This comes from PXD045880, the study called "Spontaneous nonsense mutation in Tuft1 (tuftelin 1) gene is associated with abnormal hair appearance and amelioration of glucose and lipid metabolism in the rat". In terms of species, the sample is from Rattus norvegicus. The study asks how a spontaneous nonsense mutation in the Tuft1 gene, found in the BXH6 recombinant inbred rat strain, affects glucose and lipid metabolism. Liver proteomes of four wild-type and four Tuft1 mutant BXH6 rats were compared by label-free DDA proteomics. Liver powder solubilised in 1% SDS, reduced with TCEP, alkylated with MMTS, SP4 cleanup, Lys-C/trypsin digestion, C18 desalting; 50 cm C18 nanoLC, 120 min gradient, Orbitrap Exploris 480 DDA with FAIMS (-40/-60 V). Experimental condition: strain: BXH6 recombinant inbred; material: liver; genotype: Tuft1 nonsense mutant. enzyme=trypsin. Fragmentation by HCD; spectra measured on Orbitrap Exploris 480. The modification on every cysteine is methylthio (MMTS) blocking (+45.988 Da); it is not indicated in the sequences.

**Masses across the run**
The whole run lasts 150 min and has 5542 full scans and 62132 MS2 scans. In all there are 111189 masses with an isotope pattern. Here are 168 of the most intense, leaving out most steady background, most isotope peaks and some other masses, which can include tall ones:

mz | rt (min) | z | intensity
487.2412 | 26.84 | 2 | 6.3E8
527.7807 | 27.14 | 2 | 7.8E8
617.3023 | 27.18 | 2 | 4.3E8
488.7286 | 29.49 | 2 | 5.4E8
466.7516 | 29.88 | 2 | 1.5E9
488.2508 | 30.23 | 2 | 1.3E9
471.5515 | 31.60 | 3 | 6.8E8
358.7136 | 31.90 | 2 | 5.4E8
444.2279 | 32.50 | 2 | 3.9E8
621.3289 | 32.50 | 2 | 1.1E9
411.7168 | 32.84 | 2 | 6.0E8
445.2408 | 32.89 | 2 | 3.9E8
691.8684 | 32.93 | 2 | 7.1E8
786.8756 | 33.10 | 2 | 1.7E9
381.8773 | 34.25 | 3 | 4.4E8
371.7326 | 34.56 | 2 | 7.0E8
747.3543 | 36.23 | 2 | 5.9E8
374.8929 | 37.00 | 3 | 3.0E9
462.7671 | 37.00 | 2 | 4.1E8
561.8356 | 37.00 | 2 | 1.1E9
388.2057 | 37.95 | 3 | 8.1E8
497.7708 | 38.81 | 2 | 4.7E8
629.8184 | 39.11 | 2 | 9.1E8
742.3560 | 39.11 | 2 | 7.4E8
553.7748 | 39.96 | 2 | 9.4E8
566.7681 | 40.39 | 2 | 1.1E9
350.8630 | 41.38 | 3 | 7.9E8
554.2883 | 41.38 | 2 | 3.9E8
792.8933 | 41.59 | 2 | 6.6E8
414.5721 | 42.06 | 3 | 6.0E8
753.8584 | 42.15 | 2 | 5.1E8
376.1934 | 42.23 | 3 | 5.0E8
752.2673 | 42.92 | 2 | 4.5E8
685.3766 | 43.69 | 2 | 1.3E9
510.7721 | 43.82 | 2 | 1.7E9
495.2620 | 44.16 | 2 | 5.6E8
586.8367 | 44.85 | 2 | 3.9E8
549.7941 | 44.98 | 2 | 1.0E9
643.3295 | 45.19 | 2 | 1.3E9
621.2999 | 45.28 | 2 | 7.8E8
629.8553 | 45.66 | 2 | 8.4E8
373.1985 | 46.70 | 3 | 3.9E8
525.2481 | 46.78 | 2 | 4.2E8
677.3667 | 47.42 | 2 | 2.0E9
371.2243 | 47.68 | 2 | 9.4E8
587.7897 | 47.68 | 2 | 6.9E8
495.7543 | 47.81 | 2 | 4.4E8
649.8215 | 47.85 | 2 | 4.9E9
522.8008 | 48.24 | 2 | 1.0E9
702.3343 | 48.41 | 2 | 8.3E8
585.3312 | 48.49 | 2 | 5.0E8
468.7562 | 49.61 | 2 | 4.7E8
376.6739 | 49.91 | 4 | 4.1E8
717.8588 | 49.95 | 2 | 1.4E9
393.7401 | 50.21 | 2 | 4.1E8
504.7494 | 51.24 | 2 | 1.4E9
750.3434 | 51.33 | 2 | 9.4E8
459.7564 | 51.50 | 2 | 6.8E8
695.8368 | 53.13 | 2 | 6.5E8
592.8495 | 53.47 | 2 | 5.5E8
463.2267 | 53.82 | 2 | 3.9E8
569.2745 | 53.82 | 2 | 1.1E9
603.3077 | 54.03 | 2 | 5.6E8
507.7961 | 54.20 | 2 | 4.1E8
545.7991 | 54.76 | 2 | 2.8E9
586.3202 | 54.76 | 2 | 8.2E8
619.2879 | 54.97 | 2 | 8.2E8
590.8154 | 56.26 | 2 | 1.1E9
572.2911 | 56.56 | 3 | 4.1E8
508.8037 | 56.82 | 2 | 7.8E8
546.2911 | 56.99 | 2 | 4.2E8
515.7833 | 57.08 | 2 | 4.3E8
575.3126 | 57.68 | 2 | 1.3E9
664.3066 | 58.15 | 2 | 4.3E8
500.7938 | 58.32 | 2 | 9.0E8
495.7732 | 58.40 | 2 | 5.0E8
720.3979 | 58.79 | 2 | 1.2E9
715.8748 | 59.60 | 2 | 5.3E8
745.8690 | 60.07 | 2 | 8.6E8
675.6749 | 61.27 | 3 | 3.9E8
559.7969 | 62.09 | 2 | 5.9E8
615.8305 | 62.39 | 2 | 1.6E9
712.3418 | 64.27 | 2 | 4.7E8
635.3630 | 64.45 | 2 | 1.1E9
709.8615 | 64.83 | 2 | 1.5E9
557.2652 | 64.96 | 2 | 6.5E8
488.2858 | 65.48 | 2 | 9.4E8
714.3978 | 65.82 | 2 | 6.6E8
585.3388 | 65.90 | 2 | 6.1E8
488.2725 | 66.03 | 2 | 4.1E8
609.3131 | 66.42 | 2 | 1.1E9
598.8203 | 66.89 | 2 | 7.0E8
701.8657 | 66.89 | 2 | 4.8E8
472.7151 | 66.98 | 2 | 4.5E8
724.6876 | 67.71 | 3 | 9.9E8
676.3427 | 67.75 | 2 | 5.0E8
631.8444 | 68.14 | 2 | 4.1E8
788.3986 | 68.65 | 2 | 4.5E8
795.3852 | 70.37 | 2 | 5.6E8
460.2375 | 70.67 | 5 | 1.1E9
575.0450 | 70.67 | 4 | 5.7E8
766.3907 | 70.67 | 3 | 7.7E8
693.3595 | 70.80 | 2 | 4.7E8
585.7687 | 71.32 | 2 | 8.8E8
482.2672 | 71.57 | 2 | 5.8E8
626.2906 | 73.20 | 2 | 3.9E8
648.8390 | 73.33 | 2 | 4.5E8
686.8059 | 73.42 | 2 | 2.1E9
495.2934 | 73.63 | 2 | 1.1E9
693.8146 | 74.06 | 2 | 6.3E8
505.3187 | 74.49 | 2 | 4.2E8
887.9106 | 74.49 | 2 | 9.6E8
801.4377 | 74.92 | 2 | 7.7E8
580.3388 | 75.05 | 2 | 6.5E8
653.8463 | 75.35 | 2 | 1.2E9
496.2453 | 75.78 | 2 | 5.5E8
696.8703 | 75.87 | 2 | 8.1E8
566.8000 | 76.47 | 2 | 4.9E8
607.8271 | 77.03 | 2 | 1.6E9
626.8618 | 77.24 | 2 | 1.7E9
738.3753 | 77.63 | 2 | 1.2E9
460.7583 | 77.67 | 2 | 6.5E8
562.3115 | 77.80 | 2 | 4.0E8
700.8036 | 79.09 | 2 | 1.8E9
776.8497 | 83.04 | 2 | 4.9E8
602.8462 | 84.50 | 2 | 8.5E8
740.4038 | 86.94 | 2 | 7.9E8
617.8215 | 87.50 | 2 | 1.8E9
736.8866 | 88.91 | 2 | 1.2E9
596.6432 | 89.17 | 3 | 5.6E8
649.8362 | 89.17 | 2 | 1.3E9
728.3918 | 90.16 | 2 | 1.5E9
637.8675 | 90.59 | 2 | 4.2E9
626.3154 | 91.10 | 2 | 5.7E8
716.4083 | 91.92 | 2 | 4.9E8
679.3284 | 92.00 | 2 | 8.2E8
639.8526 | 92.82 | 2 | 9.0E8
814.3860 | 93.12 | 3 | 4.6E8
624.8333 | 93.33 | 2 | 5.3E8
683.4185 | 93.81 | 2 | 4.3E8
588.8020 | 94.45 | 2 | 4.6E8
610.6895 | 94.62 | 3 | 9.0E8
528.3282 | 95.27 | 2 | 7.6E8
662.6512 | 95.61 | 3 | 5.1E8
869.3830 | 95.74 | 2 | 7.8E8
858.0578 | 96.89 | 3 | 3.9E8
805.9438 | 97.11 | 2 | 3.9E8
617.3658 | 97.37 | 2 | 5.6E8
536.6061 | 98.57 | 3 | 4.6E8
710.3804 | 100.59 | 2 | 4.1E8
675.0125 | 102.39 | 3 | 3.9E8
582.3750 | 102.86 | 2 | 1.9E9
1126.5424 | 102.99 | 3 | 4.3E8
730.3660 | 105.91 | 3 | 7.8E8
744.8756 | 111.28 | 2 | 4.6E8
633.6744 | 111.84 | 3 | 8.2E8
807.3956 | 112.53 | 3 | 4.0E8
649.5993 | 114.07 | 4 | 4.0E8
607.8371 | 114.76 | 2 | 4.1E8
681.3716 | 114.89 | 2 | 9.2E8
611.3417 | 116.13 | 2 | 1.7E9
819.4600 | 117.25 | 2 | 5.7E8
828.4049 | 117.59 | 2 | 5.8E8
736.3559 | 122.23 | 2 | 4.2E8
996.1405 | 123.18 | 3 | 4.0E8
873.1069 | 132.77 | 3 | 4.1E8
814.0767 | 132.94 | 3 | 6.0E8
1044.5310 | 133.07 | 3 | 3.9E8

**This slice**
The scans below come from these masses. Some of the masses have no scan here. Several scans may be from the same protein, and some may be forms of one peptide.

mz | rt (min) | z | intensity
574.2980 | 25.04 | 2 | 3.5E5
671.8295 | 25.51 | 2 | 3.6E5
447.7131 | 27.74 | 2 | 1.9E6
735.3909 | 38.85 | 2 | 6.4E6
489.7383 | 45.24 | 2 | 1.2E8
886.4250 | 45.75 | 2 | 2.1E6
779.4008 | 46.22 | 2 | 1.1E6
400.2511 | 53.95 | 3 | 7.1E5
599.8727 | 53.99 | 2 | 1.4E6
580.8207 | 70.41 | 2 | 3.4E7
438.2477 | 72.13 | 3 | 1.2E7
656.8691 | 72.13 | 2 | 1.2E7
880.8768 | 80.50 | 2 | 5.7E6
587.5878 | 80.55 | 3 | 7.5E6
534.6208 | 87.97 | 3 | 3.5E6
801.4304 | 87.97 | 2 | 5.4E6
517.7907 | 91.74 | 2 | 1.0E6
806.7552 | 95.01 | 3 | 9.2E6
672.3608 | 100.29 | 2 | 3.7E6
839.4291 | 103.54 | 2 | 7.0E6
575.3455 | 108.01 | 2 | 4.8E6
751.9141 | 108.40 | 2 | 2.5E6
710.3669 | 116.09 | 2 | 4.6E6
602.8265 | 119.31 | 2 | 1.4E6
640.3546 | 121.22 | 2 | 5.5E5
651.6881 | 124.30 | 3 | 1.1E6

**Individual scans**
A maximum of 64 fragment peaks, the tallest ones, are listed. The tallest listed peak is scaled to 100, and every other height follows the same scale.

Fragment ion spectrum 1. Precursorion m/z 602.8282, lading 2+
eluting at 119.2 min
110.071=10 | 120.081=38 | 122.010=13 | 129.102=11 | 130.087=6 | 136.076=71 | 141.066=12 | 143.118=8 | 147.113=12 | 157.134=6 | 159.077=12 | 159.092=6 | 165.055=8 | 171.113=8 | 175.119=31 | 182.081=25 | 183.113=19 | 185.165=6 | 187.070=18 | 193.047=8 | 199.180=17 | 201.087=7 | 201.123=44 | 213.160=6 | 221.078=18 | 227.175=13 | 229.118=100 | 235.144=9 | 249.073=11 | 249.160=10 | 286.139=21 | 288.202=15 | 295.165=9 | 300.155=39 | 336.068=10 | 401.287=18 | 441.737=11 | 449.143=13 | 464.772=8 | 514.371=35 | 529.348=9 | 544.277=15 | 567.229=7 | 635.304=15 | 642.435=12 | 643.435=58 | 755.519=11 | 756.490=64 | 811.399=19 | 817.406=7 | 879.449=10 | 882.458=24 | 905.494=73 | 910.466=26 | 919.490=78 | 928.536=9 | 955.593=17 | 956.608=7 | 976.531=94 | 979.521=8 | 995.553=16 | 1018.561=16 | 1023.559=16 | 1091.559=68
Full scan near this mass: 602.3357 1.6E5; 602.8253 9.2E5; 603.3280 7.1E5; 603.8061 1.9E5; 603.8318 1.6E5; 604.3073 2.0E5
Candidate: LDACLELLIR (99%)
Source protein: Coatomer subunit beta' (Copb2, O35142)
Explained peaks:
  229.12 b2
  976.53 y8
  905.49 y7
  1091.56 y9
  756.49 y6
  201.12 a2
  300.16 b3
  514.37 y4
  175.12 y1
  401.29 y3
  187.07 int(DA)
  199.18 int(LL-CO)
  288.20 y2
  227.18 int(LL)
  159.08 int(DA-CO)
  336.07 int(DAC)

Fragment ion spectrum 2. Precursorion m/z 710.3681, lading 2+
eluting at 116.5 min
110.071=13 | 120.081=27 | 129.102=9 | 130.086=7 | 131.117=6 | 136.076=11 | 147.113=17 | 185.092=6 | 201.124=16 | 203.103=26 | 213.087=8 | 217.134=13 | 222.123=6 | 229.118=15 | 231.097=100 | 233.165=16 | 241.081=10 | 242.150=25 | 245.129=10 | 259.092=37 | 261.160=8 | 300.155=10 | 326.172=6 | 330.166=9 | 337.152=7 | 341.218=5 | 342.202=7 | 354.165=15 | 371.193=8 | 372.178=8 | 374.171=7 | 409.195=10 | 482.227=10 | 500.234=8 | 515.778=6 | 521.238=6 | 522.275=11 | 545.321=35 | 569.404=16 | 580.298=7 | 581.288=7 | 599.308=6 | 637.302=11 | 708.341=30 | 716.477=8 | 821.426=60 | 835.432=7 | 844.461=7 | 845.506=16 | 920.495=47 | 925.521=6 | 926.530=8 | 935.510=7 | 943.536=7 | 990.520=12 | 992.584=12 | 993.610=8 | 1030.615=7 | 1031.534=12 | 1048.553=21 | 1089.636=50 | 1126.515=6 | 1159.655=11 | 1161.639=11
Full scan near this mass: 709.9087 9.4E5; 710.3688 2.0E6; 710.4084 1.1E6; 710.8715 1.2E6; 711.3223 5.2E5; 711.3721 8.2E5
Candidate: EELQVIADLCIK (99%)
Source protein: Kynurenine--oxoglutarate transaminase 3 (Kyat3, Q58FK9)
Explained peaks:
  231.10 a2
  821.43 y7
  920.50 y8
  259.09 b2
  708.34 y6
  242.15 int(LQ)
  1048.55 y9
  147.11 y1
  201.12 int(DL-CO)
  229.12 int(DL)
  354.17 b3-H2O
  1031.53 y9-NH3
  1161.64 y10
  522.28 y4
  637.30 y5
  241.08 b2-H2O
  409.20 y3
  482.23 b4-H2O
  300.16 int(IAD)
  129.10 y1-H2O
  371.19 int(ELQ)
  500.23 b4
  372.18 b3
  130.09 y1-NH3
  581.29 b5-H2O
  599.31 b5
  515.78 y9-H2O 2+
  341.22 int(LQV)

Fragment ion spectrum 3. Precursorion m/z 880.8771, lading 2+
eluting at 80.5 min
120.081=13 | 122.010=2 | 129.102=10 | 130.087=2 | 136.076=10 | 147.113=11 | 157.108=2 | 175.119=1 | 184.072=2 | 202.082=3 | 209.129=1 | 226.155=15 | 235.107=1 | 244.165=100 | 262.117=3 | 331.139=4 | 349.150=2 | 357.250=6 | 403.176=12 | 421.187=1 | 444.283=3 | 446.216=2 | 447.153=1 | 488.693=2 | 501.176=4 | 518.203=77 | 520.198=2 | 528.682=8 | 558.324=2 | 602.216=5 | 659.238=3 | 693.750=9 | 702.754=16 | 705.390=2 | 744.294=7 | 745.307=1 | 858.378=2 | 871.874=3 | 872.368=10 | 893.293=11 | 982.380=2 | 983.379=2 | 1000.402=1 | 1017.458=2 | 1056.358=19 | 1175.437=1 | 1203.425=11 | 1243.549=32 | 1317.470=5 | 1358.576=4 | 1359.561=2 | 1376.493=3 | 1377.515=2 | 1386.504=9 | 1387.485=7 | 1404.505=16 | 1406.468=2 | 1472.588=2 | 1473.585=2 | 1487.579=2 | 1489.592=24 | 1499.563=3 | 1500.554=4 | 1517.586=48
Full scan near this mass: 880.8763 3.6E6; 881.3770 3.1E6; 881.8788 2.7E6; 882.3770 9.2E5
Candidate: RMDDPECYFNSLPK (99%)
Source protein: Kynurenine--oxoglutarate transaminase 3 (Kyat3, Q58FK9)
Explained peaks:
  244.17 y2
  518.20 b4
  1517.59 b12
  1243.55 y10
  1489.59 a12
  1056.36 b8
  702.75 b11 2+
  1404.51 b11
  226.16 y2-H2O
  120.08 imm. F
  403.18 b3
  893.29 b7
  1203.43 b9
  147.11 y1
  872.37 precursor-NH3 2+
  129.10 y1-H2O
  136.08 imm. Y
  693.75 b11-H2O 2+
  528.68 b8 2+
  1387.49 b11-NH3
  744.29 b6
  357.25 y3
  1317.47 b10
  602.22 b9 2+
  1500.55 b12-NH3
  331.14 int(FNS-H2O)
  1358.58 y11
  501.18 b4-NH3
  444.28 y4
  871.87 precursor-H2O 2+
  659.24 b10 2+
  1499.56 b12-H2O
  262.12 int(FN)
  202.08 int(NS)
  705.39 y6
  558.32 y5
  184.07 int(NS-H2O)
  130.09 y1-NH3
  349.15 int(FNS)
  1017.46 y8
  447.15 b7 2+
  1175.44 a9

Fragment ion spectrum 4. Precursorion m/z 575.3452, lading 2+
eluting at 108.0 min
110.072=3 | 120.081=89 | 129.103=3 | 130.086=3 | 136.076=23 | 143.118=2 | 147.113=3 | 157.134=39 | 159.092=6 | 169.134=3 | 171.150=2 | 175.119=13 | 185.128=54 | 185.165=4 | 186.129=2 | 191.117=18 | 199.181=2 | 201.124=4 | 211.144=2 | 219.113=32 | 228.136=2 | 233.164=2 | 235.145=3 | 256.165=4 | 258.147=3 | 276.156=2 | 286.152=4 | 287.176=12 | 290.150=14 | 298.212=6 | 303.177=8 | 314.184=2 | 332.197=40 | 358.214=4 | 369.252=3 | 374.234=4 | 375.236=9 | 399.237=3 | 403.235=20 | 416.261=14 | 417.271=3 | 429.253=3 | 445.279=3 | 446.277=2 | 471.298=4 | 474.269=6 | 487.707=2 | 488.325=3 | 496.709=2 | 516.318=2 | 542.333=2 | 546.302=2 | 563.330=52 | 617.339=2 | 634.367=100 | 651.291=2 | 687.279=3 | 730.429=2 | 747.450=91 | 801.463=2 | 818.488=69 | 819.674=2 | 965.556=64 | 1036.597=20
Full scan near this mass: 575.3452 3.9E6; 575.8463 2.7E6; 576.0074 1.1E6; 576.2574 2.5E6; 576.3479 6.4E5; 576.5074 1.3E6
Candidate: LAFALAFLQR (99%)
Source protein: N-acetylglutamate synthase (Nags, D4A904)
Explained peaks:
  634.37 y5
  747.45 y6
  120.08 imm. F
  818.49 y7
  965.56 y8
  185.13 b2
  563.33 y4
  332.20 b3
  157.13 a2
  219.11 int(AF)
  1036.60 y9
  403.24 b4
  191.12 int(AF-CO)
  416.26 y3
  290.15 int(AFA)
  175.12 y1
  375.24 a4
  303.18 y2
  256.17 int(ALA)
  286.15 y2-NH3
  445.28 int(LAFL)
  399.24 y3-NH3
  488.33 a5
  186.13 b2 iso1
  516.32 b5
  546.30 y4-NH3
  617.34 y5-NH3
  801.46 y7-NH3
  730.43 y6-NH3
  314.18 b3-H2O

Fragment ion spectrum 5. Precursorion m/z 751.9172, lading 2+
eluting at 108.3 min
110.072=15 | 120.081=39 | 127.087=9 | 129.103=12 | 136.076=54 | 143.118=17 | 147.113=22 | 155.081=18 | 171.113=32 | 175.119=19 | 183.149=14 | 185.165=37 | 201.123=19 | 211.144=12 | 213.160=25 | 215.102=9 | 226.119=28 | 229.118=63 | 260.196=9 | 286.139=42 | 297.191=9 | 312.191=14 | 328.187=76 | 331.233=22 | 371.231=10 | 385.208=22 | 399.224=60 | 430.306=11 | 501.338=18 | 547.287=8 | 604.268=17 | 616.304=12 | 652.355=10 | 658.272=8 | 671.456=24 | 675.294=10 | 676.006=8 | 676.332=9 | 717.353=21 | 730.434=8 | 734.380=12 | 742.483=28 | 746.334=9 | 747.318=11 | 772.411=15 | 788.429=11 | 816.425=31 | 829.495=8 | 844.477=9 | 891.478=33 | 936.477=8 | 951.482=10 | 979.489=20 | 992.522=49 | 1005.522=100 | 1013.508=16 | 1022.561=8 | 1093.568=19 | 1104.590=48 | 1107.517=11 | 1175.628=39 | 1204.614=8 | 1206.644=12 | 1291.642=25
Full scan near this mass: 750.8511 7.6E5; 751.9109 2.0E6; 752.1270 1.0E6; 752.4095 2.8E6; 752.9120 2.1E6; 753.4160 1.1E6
Candidate: IDVAVNCAGIAVAIK (90%)
Source protein: 3-hydroxyacyl-CoA dehydrogenase type-2 (Hsd17b10, O70351)
Explained peaks:
  1005.52 y10
  328.19 b3
  229.12 b2
  399.22 b4
  1104.59 y11
  286.14 int(DVA)
  1175.63 y12
  891.48 y9
  171.11 int(VA)
  742.48 y8
  331.23 y3
  385.21 int(DVAV)
  147.11 y1
  201.12 a2
  501.34 y5
  143.12 int(VA-CO)
  129.10 y1-H2O
  430.31 y4
  371.23 a4
  260.20 y2
  215.10 int(DV)

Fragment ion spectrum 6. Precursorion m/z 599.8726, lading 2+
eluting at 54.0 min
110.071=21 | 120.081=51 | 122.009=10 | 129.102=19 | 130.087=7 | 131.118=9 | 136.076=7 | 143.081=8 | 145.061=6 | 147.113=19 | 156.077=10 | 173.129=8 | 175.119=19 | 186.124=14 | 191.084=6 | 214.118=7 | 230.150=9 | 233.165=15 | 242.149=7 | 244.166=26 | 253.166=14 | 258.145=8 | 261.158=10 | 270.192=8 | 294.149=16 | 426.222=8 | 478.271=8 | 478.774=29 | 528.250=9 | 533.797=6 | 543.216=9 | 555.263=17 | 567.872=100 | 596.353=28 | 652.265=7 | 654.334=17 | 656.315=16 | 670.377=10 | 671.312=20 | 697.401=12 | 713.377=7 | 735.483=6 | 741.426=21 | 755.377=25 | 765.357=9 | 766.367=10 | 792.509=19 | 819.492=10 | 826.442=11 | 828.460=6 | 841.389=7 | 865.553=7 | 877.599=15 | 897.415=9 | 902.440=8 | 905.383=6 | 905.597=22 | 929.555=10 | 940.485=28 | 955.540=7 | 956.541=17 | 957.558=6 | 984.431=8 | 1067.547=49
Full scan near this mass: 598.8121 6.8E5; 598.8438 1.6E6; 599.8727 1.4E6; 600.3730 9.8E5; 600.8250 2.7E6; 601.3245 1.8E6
Candidate: LRPALLAGIM(ox)K (90%)
Source protein: Glutathione S-transferase kappa 1 (Gstk1, P24473)
Explained peaks:
  567.87 precursor-CH4SO 2+
  905.60 b9
  147.11 y1
  792.51 b8
  129.10 y1-H2O
  294.15 y2
  877.60 a9
  253.17 b2-NH3
  929.56 y9
  230.15 y2-CH4SO
  270.19 b2
  130.09 y1-NH3
  865.55 y9-CH4SO
  735.48 b7
Likely interfering peptide: IFNETPINPR, 2+, precursor 600.82. Ions: y1 175.12, b2 261.16, y5 596.35, y6 697.40, y7 826.44, y8 940.49

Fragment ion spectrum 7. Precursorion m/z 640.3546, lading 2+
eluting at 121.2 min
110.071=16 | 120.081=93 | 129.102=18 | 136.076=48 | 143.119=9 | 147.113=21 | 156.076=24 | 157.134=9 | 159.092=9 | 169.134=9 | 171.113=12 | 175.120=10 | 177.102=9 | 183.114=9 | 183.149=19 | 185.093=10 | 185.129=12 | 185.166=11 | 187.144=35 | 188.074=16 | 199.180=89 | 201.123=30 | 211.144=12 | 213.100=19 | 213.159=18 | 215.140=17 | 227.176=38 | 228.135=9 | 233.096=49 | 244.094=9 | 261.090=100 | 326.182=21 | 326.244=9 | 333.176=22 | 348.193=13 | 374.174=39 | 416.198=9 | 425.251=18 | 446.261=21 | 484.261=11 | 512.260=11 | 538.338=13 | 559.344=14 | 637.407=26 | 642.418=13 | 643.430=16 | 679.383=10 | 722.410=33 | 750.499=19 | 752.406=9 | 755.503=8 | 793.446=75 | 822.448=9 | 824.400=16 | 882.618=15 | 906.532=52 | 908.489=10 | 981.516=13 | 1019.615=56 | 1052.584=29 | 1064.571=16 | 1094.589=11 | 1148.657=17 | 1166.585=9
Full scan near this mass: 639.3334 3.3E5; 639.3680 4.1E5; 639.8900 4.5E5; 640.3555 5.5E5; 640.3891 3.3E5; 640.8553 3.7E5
Candidate: MELLAYLLGEK (99%)
Source protein: Glutathione S-transferase kappa 1 (Gstk1, P24473)
Explained peaks:
  261.09 b2
  793.45 y7
  1019.62 y9
  906.53 y8
  233.10 a2
  136.08 imm. Y
  374.17 b3
  722.41 y6
  333.18 y3
  147.11 y1
  446.26 y4
  129.10 y1-H2O
  1148.66 y10
  559.34 y5
  348.19 int(LAY)

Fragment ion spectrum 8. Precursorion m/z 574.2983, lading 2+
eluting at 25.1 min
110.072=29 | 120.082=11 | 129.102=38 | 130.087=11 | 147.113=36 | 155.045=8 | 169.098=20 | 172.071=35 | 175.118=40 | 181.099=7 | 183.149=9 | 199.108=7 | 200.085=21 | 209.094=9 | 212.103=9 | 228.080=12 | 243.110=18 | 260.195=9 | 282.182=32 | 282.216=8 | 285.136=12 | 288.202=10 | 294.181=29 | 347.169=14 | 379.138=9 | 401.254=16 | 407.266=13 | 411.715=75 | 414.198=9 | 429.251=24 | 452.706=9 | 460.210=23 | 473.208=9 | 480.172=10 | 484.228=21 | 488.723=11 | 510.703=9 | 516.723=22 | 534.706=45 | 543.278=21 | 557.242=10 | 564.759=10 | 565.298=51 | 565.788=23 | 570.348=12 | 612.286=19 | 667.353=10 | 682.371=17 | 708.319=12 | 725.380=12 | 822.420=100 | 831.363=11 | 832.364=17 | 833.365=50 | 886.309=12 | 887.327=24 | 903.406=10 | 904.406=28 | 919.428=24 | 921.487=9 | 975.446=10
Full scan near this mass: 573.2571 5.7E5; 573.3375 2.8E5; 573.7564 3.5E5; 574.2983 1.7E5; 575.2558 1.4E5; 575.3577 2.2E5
Candidate: EPVPLQHGDR (99%)
Source protein: Deubiquitinating protein VCPIP1 (Vcpip1, Q8CF97)
Explained peaks:
  822.42 y7
  411.72 y7 2+
  565.30 precursor-H2O 2+
  175.12 y1
  110.07 imm. H
  294.18 int(PVP)
  565.79 precursor-NH3 2+
  484.23 y4
  612.29 y5
  347.17 y3
  407.27 int(PVPL)
  725.38 y6
  921.49 y8
  209.09 b2-H2O
  199.11 a2

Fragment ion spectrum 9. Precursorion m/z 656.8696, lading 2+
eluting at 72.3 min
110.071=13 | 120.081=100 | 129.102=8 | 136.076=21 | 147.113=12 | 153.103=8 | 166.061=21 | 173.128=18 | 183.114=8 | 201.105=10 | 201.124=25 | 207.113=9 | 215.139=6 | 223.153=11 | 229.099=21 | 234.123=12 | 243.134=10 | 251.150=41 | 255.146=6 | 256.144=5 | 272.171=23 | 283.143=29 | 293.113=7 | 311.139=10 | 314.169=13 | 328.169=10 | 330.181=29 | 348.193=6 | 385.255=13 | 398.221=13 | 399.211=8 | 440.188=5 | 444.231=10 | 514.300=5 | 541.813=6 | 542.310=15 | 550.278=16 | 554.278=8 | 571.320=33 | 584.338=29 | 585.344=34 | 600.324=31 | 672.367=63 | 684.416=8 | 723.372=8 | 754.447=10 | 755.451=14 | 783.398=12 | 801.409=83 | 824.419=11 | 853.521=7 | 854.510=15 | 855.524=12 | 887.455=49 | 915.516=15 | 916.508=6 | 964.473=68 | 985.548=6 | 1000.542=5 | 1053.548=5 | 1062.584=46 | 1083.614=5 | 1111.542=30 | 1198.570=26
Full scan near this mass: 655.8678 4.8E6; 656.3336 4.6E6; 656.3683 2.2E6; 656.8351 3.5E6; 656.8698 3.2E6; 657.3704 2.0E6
Candidate: IHFLLNEDALK (99%)
Source protein: Alpha-1-macroglobulin (A1m, Q63041)
Explained peaks:
  120.08 imm. F
  964.47 b8-H2O
  1062.58 y9
  251.15 b2
  600.32 y10 2+
  915.52 y8
  398.22 b3
  110.07 imm. H
  147.11 y1
  223.15 a2
  129.10 y1-H2O
  1053.55 b9

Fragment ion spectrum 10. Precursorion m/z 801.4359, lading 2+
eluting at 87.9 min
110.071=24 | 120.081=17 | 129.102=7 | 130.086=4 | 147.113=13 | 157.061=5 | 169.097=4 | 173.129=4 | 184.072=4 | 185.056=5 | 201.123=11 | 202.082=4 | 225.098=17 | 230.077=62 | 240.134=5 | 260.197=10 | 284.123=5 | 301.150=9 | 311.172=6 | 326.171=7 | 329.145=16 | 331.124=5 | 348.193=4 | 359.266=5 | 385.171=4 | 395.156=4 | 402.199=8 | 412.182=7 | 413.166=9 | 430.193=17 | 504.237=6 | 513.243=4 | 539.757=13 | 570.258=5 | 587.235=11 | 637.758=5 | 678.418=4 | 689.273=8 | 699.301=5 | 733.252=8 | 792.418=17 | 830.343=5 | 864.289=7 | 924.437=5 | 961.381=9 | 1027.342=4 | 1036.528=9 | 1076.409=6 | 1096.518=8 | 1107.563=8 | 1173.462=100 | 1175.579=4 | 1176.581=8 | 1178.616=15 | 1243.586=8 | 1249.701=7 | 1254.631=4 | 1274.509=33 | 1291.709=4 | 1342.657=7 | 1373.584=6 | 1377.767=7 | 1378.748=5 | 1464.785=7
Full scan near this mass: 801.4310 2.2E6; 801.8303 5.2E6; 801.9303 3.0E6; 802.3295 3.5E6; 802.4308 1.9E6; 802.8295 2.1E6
Candidate: HSQGNTWLTAFVLK (90%)
Source protein: Alpha-1-macroglobulin (A1m, Q63041)
Explained peaks:
  110.07 imm. H
  120.08 imm. F
  792.42 precursor-H2O 2+
  225.10 b2
  539.76 b10-H2O 2+
  147.11 y1
  260.20 y2
  1243.59 b11
  1096.52 b10
  1464.79 y13
  1342.66 b12
  129.10 y1-H2O
  1249.70 y11
  504.24 b9-H2O 2+
  924.44 b8
  359.27 y3
  130.09 y1-NH3
  678.42 y6
  513.24 b9 2+

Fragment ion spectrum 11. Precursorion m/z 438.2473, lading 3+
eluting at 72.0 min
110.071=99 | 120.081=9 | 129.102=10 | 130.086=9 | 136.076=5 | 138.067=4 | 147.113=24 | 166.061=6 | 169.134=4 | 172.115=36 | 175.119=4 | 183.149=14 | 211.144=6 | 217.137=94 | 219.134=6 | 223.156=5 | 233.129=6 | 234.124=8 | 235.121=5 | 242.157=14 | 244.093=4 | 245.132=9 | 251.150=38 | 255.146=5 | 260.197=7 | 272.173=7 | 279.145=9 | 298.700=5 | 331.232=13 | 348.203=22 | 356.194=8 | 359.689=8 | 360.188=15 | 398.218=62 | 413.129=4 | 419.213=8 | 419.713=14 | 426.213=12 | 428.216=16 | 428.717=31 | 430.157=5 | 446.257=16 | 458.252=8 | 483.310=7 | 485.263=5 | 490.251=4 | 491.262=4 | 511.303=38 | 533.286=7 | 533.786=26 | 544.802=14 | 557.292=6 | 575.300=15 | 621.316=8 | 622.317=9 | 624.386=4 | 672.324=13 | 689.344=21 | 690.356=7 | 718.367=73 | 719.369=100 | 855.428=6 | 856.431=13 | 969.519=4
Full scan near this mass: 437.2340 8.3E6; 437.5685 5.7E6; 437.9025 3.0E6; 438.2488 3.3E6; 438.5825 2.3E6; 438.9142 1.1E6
Same neutral mass as scan 9, at another charge and at about the same time. Recurring here: that scan's b2, b3 and y1.
Candidate: IHFLLNEDALK (99%)
Source protein: Alpha-1-macroglobulin (A1m, Q63041)
Explained peaks:
  110.07 imm. H
  398.22 b3
  511.30 b4
  251.15 b2
  147.11 y1
  689.34 y6
  446.26 y4
  575.30 y5
  672.32 y6-NH3
  331.23 y3
  129.10 y1-H2O
  120.08 imm. F
  130.09 y1-NH3
  279.15 y5-H2O 2+
  260.20 y2
  483.31 a4
  557.29 y5-H2O
  430.16 int(NEDA)
  223.16 a2
  624.39 b5

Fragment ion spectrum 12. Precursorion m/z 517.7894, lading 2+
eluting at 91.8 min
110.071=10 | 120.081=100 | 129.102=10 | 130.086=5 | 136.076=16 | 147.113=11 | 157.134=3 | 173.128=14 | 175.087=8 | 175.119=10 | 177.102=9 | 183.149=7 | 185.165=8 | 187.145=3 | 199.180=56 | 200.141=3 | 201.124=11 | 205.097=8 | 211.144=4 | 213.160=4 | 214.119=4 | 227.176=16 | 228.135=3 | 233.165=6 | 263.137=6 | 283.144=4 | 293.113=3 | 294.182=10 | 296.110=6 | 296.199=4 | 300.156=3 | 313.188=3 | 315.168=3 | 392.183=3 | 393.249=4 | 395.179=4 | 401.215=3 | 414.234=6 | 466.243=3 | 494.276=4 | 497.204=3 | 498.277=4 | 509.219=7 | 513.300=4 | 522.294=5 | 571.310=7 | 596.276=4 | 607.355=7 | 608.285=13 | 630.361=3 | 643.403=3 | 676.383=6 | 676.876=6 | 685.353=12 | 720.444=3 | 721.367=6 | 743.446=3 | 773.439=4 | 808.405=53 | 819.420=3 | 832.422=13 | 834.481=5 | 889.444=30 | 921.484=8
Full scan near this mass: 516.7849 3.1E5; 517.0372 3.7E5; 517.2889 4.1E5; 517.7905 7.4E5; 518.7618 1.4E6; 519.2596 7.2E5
Candidate: LLSIVNVCK (99%)
Source protein: Exocyst complex component 1 (Exoc1, A0A8I5ZLJ5)
Explained peaks:
  199.18 a2
  808.41 y7
  227.18 b2
  608.29 y5
  147.11 y1
  129.10 y1-H2O
  921.48 y8
  509.22 y4
  414.23 int(SIVN)
  296.11 y2
  721.37 y6
  130.09 y1-NH3
  395.18 y3
  296.20 b3-H2O
  313.19 int(VNV)
Likely interfering peptide: FGFYEVFK, 2+, precursor 518.76. Ions: b2 205.10, y2 294.18, y3 393.25, y4 522.29, y5 685.35, y6 832.42, y7 889.44

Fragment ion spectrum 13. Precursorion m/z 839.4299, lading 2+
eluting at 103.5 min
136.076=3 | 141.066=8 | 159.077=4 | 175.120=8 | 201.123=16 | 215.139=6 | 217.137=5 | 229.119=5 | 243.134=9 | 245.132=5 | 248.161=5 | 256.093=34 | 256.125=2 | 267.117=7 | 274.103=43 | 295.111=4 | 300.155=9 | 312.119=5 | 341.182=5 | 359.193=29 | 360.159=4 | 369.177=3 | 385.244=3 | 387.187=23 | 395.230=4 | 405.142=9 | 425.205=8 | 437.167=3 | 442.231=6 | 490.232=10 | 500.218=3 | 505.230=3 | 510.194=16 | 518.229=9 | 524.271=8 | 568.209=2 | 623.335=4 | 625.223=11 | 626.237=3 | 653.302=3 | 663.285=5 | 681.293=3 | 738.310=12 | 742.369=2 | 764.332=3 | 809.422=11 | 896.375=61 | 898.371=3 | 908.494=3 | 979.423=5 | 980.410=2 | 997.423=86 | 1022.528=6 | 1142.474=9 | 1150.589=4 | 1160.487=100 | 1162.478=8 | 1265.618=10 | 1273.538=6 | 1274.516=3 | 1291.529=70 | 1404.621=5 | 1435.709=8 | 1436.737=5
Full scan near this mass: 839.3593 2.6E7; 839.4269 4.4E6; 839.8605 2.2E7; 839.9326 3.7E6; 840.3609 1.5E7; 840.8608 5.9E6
Candidate: IEGLDQNVWVEFTK (90%)
Source protein: Kynurenine--oxoglutarate transaminase 3 (Kyat3, Q58FK9)
Explained peaks:
  809.42 y6
  1265.62 y10
  243.13 b2
  300.16 b3
  1435.71 y12
  524.27 y4
  215.14 a2
  1022.53 y8
  248.16 y2
  623.34 y5
  1150.59 y9
  395.23 y3
  908.49 y7
Likely interfering peptide: GTDIMYTGTLDCWR, 2+, precursor 839.36. Ions: b2 159.08, y1 175.12, b3 274.10, b4 387.19, y3 510.19, b5 518.23, y4 625.22, b6 681.29, y5 738.31, y7 896.38, y8 997.42, y9 1160.49, y10 1291.53

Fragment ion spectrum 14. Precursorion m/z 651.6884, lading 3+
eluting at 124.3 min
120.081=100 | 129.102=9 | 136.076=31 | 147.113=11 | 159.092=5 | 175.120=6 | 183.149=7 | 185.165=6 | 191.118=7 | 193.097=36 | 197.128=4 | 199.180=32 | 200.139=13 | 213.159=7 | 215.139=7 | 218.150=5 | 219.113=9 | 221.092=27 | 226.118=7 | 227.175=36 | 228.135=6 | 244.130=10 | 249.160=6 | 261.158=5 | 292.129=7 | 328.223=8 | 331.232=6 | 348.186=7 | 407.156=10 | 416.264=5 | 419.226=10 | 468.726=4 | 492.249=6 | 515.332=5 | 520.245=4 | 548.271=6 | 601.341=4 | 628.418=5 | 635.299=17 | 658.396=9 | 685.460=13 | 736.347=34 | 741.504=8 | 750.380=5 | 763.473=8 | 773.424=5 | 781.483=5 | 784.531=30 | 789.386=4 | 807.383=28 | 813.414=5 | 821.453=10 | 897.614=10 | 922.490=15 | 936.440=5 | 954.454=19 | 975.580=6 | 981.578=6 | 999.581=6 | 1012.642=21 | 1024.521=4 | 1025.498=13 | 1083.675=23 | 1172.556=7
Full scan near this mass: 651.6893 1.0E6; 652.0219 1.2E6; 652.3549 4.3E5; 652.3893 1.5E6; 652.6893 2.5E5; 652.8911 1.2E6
Candidate: LLTPLGSVFAFATSEASNK (99%)
Source protein: Glycolipid transfer protein domain containing 2 (Gltpd2, A0A8I5Y8A9)
Explained peaks:
  120.08 imm. F
  227.18 b2
  736.35 y7
  199.18 a2
  807.38 y8
  954.45 y9
  635.30 y6
  1025.50 y10
  147.11 y1
  244.13 y2-NH3
  419.23 y4
  219.11 int(FA)
  129.10 y1-H2O
  328.22 b3
  763.47 b8-H2O
  348.19 y3
  191.12 int(FA-CO)
  215.14 int(LT)
  1172.56 y11
  999.58 b10
  981.58 b10-H2O
  548.27 y5
  261.16 y2
  936.44 y9-H2O
  813.41 y16 2+
  781.48 b8
  468.73 y9-H2O 2+
  197.13 int(LT-H2O)
Likely interfering peptide: GYADIVQLLLAK, 2+, precursor 652.39. Ions: y2 218.15, b2 221.09, b3 292.13, y3 331.23, b4 407.16, b5 520.25, y6 685.46, y7 784.53, y8 897.61, y9 1012.64, y10 1083.68

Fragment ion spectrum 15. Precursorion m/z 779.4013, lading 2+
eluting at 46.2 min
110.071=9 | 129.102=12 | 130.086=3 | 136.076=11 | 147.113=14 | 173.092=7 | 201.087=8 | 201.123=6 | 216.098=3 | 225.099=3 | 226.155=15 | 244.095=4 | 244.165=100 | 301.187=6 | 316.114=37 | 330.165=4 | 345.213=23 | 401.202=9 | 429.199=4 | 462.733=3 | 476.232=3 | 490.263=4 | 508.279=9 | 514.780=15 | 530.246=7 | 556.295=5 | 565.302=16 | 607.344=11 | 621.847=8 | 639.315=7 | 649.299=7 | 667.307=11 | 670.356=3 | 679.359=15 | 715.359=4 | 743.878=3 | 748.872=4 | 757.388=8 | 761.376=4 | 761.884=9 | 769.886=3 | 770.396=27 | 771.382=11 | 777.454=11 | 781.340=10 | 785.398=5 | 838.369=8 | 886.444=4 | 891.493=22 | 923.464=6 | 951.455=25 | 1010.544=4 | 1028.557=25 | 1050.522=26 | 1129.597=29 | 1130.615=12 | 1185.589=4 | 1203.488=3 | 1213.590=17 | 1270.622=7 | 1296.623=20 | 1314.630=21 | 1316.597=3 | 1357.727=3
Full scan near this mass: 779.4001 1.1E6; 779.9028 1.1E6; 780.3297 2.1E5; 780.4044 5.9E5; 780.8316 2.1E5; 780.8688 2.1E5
Candidate: AEDITHNGIVYTPK (99%)
Source protein: Alpha-1-macroglobulin (A1m, Q63041)
Explained peaks:
  244.17 y2
  316.11 b3
  1129.60 y10
  770.40 precursor-H2O 2+
  1050.52 b10
  951.46 b9
  1028.56 y9
  345.21 y3
  891.49 y8
  1314.63 b12
  1296.62 b12-H2O
  1213.59 b11
  565.30 y10 2+
  514.78 y9 2+
  226.16 y2-H2O
  679.36 y12 2+
  147.11 y1
  129.10 y1-H2O
  777.45 y7
  136.08 imm. Y
  667.31 b6
  607.34 y5
  781.34 b7
  401.20 a4
  110.07 imm. H
  508.28 y4
  201.09 b2
  621.85 y11 2+
  838.37 b8
  649.30 b6-H2O
  530.25 b5
  173.09 a2
  923.46 a9
  556.30 y10-H2O 2+
  330.17 int(DIT)
  1185.59 a11
  429.20 b4
  490.26 y4-H2O
  1010.54 y9-H2O
  1357.73 y12
  670.36 y12-H2O 2+
  743.88 y13 2+
  130.09 y1-NH3
  476.23 b9 2+

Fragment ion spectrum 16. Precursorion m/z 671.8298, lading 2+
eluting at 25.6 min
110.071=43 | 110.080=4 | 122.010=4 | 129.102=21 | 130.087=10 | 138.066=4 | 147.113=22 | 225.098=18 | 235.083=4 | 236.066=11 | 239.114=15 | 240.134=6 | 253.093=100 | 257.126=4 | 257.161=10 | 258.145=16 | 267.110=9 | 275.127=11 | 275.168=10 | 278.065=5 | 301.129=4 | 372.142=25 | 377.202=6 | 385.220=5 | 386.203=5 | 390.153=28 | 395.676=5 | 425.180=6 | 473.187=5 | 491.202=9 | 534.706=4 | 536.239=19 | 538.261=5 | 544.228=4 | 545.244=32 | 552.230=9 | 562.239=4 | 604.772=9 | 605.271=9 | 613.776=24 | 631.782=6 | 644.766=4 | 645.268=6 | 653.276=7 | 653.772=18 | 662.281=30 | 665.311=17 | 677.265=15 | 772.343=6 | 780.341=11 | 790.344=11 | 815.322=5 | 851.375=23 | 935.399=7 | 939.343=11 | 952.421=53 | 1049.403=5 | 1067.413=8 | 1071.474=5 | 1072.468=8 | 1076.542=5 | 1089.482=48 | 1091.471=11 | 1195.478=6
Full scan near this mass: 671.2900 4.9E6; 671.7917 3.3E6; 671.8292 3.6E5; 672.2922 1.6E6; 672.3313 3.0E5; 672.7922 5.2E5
Candidate: HEEETQLVTEK (90%)
Source protein: Torsin-1A-interacting protein 2 (Tor1aip2, Q6P752)
Explained peaks:
  110.07 imm. H
  147.11 y1
  129.10 y1-H2O
  258.15 y2-H2O
  239.11 a2
  130.09 y1-NH3
  267.11 b2
  377.20 y3
  1076.54 y9
Likely interfering peptide: DHHTADLCQQK, 2+, precursor 671.29. Ions: b2 253.09, b3 390.15, b4 491.20, y4 552.23, b5 562.24, y5 665.31, b6 677.27, y6 780.34, b7 790.34, y7 851.38, b8 939.34, y8 952.42, y9 1089.48

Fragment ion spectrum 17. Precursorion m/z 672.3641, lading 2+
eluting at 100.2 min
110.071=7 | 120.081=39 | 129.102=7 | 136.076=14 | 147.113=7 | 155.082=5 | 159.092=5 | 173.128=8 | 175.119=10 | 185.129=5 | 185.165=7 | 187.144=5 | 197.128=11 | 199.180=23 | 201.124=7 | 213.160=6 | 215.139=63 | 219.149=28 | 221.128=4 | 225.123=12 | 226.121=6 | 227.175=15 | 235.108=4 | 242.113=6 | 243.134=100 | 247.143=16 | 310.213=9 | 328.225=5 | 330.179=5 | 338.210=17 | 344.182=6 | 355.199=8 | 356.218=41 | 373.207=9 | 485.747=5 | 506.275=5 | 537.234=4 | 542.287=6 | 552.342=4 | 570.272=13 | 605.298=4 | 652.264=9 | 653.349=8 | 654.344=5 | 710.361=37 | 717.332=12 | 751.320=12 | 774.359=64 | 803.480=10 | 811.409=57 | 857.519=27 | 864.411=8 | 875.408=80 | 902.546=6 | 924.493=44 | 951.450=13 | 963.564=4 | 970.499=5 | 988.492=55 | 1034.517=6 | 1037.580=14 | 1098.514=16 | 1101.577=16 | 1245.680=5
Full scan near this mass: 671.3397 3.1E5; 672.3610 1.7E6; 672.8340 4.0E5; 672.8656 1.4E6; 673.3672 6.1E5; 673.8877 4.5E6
Candidate: ELILTGFTFM(ox)R (90%)
Source protein: Sulfotransferase 2A2 (Sult2a2, P50235)
Explained peaks:
  243.13 b2
  875.41 y7
  774.36 y6
  215.14 a2
  811.41 y7-CH4SO
  988.49 y8
  924.49 y8-CH4SO
  356.22 b3
  120.08 imm. F
  710.36 y6-CH4SO
  199.18 int(LI-CO)
  338.21 b3-H2O
  1101.58 y9
  227.18 int(LI)
  1037.58 y9-CH4SO
  570.27 y4
  717.33 y5
  225.12 b2-H2O
  175.12 y1
  542.29 y9-H2O 2+
  506.28 y4-CH4SO
  485.75 y8-H2O 2+
  328.23 a3
  552.34 b5-H2O

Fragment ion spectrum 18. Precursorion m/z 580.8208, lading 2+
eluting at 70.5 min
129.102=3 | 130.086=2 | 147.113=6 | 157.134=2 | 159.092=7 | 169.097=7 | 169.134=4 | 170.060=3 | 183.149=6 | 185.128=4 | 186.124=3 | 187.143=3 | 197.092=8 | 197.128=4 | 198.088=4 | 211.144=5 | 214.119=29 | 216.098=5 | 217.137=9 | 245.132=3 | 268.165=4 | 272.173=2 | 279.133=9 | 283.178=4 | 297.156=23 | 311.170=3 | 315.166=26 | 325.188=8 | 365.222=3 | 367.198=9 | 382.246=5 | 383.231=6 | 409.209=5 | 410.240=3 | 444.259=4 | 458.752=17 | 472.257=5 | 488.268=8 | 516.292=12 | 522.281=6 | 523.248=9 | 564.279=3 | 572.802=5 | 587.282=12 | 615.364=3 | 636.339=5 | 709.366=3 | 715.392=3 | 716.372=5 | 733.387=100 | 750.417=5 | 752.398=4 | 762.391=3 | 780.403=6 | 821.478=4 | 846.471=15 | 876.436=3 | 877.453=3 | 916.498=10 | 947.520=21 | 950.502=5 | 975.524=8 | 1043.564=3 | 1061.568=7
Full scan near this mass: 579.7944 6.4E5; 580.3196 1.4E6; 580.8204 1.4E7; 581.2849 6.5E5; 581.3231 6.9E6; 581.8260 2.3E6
Candidate: VNTLPLNFDK (99%)
Source protein: Alpha-1-macroglobulin (A1m, Q63041)
Explained peaks:
  733.39 y6
  214.12 b2
  315.17 b3
  297.16 b3-H2O
  947.52 y8
  846.47 y7
  587.28 int(PLNFD)
  367.20 y6 2+
  523.25 y4
  197.09 b2-NH3
  325.19 int(PLN)
  1061.57 y9
  147.11 y1
  522.28 y9-H2O 2+
  183.15 int(LP-CO)
  409.21 y3
  216.10 int(NT)
  472.26 int(PLNF)
  636.34 y5
  211.14 int(LP)
  198.09 int(NT-H2O)
  186.12 a2
  129.10 y1-H2O
  410.24 b4-H2O
  130.09 y1-NH3

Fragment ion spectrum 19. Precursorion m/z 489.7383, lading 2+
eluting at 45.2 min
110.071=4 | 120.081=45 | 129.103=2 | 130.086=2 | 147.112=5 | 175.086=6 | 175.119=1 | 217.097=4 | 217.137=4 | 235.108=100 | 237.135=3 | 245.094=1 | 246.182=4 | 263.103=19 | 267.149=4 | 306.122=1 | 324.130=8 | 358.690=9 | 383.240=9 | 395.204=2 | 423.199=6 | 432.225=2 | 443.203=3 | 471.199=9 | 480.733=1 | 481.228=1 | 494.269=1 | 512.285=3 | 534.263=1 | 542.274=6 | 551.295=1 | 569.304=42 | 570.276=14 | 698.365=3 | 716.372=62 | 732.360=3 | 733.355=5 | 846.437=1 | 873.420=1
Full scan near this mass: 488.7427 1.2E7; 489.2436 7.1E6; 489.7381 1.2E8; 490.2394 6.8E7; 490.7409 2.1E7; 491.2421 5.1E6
Candidate: DFFGEHVK (99%)
Source protein: Glutathione S-transferase kappa 1 (Gstk1, P24473)
Explained peaks:
  235.11 a2
  716.37 y6
  120.08 imm. F
  569.30 y5
  263.10 b2
  383.24 y3
  471.20 int(FGEH)
  358.69 y6 2+
  324.13 int(GEH)
  423.20 int(GEHV)
  147.11 y1
  110.07 imm. H
  246.18 y2
  698.37 y6-H2O
  237.14 int(HV)
  512.29 y4
  432.23 y7 2+
  130.09 y1-NH3
  129.10 y1-H2O
  245.09 b2-H2O
  551.30 y5-H2O
  481.23 precursor-NH3 2+
  494.27 y4-H2O
  306.12 int(GEH-H2O)
  480.73 precursor-H2O 2+

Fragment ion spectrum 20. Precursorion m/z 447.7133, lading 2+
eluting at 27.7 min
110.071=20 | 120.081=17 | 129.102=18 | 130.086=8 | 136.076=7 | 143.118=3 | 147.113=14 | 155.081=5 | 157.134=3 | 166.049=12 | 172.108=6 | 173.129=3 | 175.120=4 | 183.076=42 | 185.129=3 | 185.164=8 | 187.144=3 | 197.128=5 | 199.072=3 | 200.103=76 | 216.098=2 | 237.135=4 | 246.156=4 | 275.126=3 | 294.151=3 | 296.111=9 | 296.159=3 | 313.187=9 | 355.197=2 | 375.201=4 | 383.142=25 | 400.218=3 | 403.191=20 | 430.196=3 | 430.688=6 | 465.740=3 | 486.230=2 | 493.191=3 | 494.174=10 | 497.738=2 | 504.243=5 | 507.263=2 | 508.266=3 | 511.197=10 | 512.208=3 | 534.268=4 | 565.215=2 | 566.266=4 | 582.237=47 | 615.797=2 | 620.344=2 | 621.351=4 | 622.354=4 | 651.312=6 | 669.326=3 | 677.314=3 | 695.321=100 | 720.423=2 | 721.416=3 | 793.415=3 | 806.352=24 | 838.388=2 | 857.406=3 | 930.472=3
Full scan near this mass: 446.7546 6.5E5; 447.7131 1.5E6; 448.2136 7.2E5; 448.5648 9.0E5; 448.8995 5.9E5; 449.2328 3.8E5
Candidate: AQLAQSCK (99%)
Source protein: N-acetylglutamate synthase (Nags, D4A904)
Explained peaks:
  695.32 y6
  200.10 b2
  582.24 y5
  183.08 b2-NH3
  383.14 y3
  806.35 y7-NH3
  403.19 y7-H2O 2+
  129.10 y1-H2O
  147.11 y1
  511.20 y4
  494.17 y4-NH3
  313.19 b3
  296.11 y2
  130.09 y1-NH3
  172.11 a2
  493.19 y4-H2O
  677.31 y6-H2O
  185.13 int(LA)
  157.13 int(LA-CO)
  400.22 int(LAQS)
  296.16 b3-NH3
  216.10 int(QS)
  565.22 y5-NH3

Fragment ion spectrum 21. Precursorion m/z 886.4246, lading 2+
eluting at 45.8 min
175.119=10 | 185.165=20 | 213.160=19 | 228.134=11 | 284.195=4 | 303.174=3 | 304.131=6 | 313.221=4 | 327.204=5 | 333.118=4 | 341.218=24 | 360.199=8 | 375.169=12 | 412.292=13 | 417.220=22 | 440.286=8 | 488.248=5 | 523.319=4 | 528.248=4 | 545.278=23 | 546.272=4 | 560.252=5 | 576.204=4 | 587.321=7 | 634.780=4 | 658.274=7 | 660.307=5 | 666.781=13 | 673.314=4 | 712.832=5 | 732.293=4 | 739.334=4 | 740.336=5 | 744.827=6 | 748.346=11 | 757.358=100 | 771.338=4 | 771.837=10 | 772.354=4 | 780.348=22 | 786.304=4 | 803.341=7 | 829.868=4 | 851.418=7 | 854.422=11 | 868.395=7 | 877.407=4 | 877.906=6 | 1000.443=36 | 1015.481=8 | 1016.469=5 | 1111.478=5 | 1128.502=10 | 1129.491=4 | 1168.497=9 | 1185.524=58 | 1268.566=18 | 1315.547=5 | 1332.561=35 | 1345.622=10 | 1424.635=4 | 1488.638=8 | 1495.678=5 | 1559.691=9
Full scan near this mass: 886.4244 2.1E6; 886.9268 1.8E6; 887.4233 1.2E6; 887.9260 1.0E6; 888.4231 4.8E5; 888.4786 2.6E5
Candidate: LVAGVM(ox)GQNEPDQGGQR (99%)
Source protein: 3-hydroxyacyl-CoA dehydrogenase type-2 (Hsd17b10, O70351)
Explained peaks:
  757.36 y7
  1185.52 y11
  1000.44 y9
  1332.56 y12
  341.22 b4
  545.28 y5
  780.35 y15 2+
  417.22 y4
  185.17 a2
  213.16 b2
  1268.57 y12-CH4SO
  666.78 y12 2+
  412.29 a5
  375.17 int(AGVM(ox))
  854.42 precursor-CH4SO 2+
  228.13 int(VAG)
  748.35 y15-CH4SO 2+
  771.84 y15-NH3 2+
  1128.50 y10
  175.12 y1
  1559.69 y15
  1168.50 y11-NH3
  1488.64 y14
  1015.48 b10
  440.29 b5
  360.20 y3
  868.40 y8-H2O
  658.27 y12-NH3 2+
  587.32 b6
  744.83 y14 2+
  304.13 int(GVM(ox))
  877.91 precursor-NH3 2+
  327.20 int(VAGV)
  1111.48 y10-NH3
  740.34 y7-NH3
  712.83 y14-CH4SO 2+
  660.31 y6
  1495.68 y15-CH4SO
  284.20 b3
  313.22 a4
  528.25 y5-NH3
  771.34 y15-H2O 2+
  523.32 b6-CH4SO
  634.78 y12-CH4SO 2+
  303.17 y2

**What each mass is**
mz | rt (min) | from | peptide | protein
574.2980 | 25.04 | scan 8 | EPVPLQHGDR | Vcpip1
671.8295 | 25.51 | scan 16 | HEEETQLVTEK | Tor1aip2
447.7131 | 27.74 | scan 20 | AQLAQSCK | Nags
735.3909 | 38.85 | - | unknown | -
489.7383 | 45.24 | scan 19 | DFFGEHVK | Gstk1
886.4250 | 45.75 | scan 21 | LVAGVM(ox)GQNEPDQGGQR | Hsd17b10
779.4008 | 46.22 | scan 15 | AEDITHNGIVYTPK | A1m
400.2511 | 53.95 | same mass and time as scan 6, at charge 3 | LRPALLAGIM(ox)K | Gstk1
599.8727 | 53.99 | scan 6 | LRPALLAGIM(ox)K | Gstk1
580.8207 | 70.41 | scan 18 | VNTLPLNFDK | A1m
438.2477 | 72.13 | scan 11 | IHFLLNEDALK | A1m
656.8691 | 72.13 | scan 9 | IHFLLNEDALK | A1m
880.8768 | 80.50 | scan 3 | RMDDPECYFNSLPK | Kyat3
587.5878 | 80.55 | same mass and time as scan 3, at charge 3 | RMDDPECYFNSLPK | Kyat3
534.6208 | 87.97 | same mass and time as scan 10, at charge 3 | HSQGNTWLTAFVLK | A1m
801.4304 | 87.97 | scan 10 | HSQGNTWLTAFVLK | A1m
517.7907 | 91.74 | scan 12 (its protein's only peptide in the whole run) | LLSIVNVCK | Exoc1 (rests on one peptide)
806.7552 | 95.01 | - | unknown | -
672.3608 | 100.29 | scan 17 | ELILTGFTFM(ox)R | Sult2a2
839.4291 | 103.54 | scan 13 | IEGLDQNVWVEFTK | Kyat3
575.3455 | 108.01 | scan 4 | LAFALAFLQR | Nags
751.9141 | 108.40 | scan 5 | IDVAVNCAGIAVAIK | Hsd17b10
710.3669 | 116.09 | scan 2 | EELQVIADLCIK | Kyat3
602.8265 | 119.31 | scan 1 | LDACLELLIR | Copb2
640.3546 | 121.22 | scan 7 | MELLAYLLGEK | Gstk1
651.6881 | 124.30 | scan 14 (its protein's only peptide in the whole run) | LLTPLGSVFAFATSEASNK | Gltpd2 (rests on one peptide)

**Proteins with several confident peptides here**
- Scans 2, 3 and 13: 3 peptides of Kynurenine--oxoglutarate transaminase 3 (Kyat3, Q58FK9). These scans cover residues 45-58, 227-238 and 331-344 of its 454 residues.
- Scans 4 and 20: 2 peptides of N-acetylglutamate synthase (Nags, D4A904). These scans cover residues 207-216 and 244-251 of its 584 residues.
- Scans 5 and 21: 2 peptides of 3-hydroxyacyl-CoA dehydrogenase type-2 (Hsd17b10, O70351). These scans cover residues 85-99 and 131-147 of its 261 residues.
- Scans 6, 7 and 19: 3 peptides of Glutathione S-transferase kappa 1 (Gstk1, P24473). These scans cover residues 39-49, 86-93 and 203-213 of its 226 residues.
- Scans 9, 10, 11, 15 and 18: 4 peptides of Alpha-1-macroglobulin (A1m, Q63041). These scans cover residues 477-487, 645-658, 1049-1062 and 1369-1378 of its 1500 residues.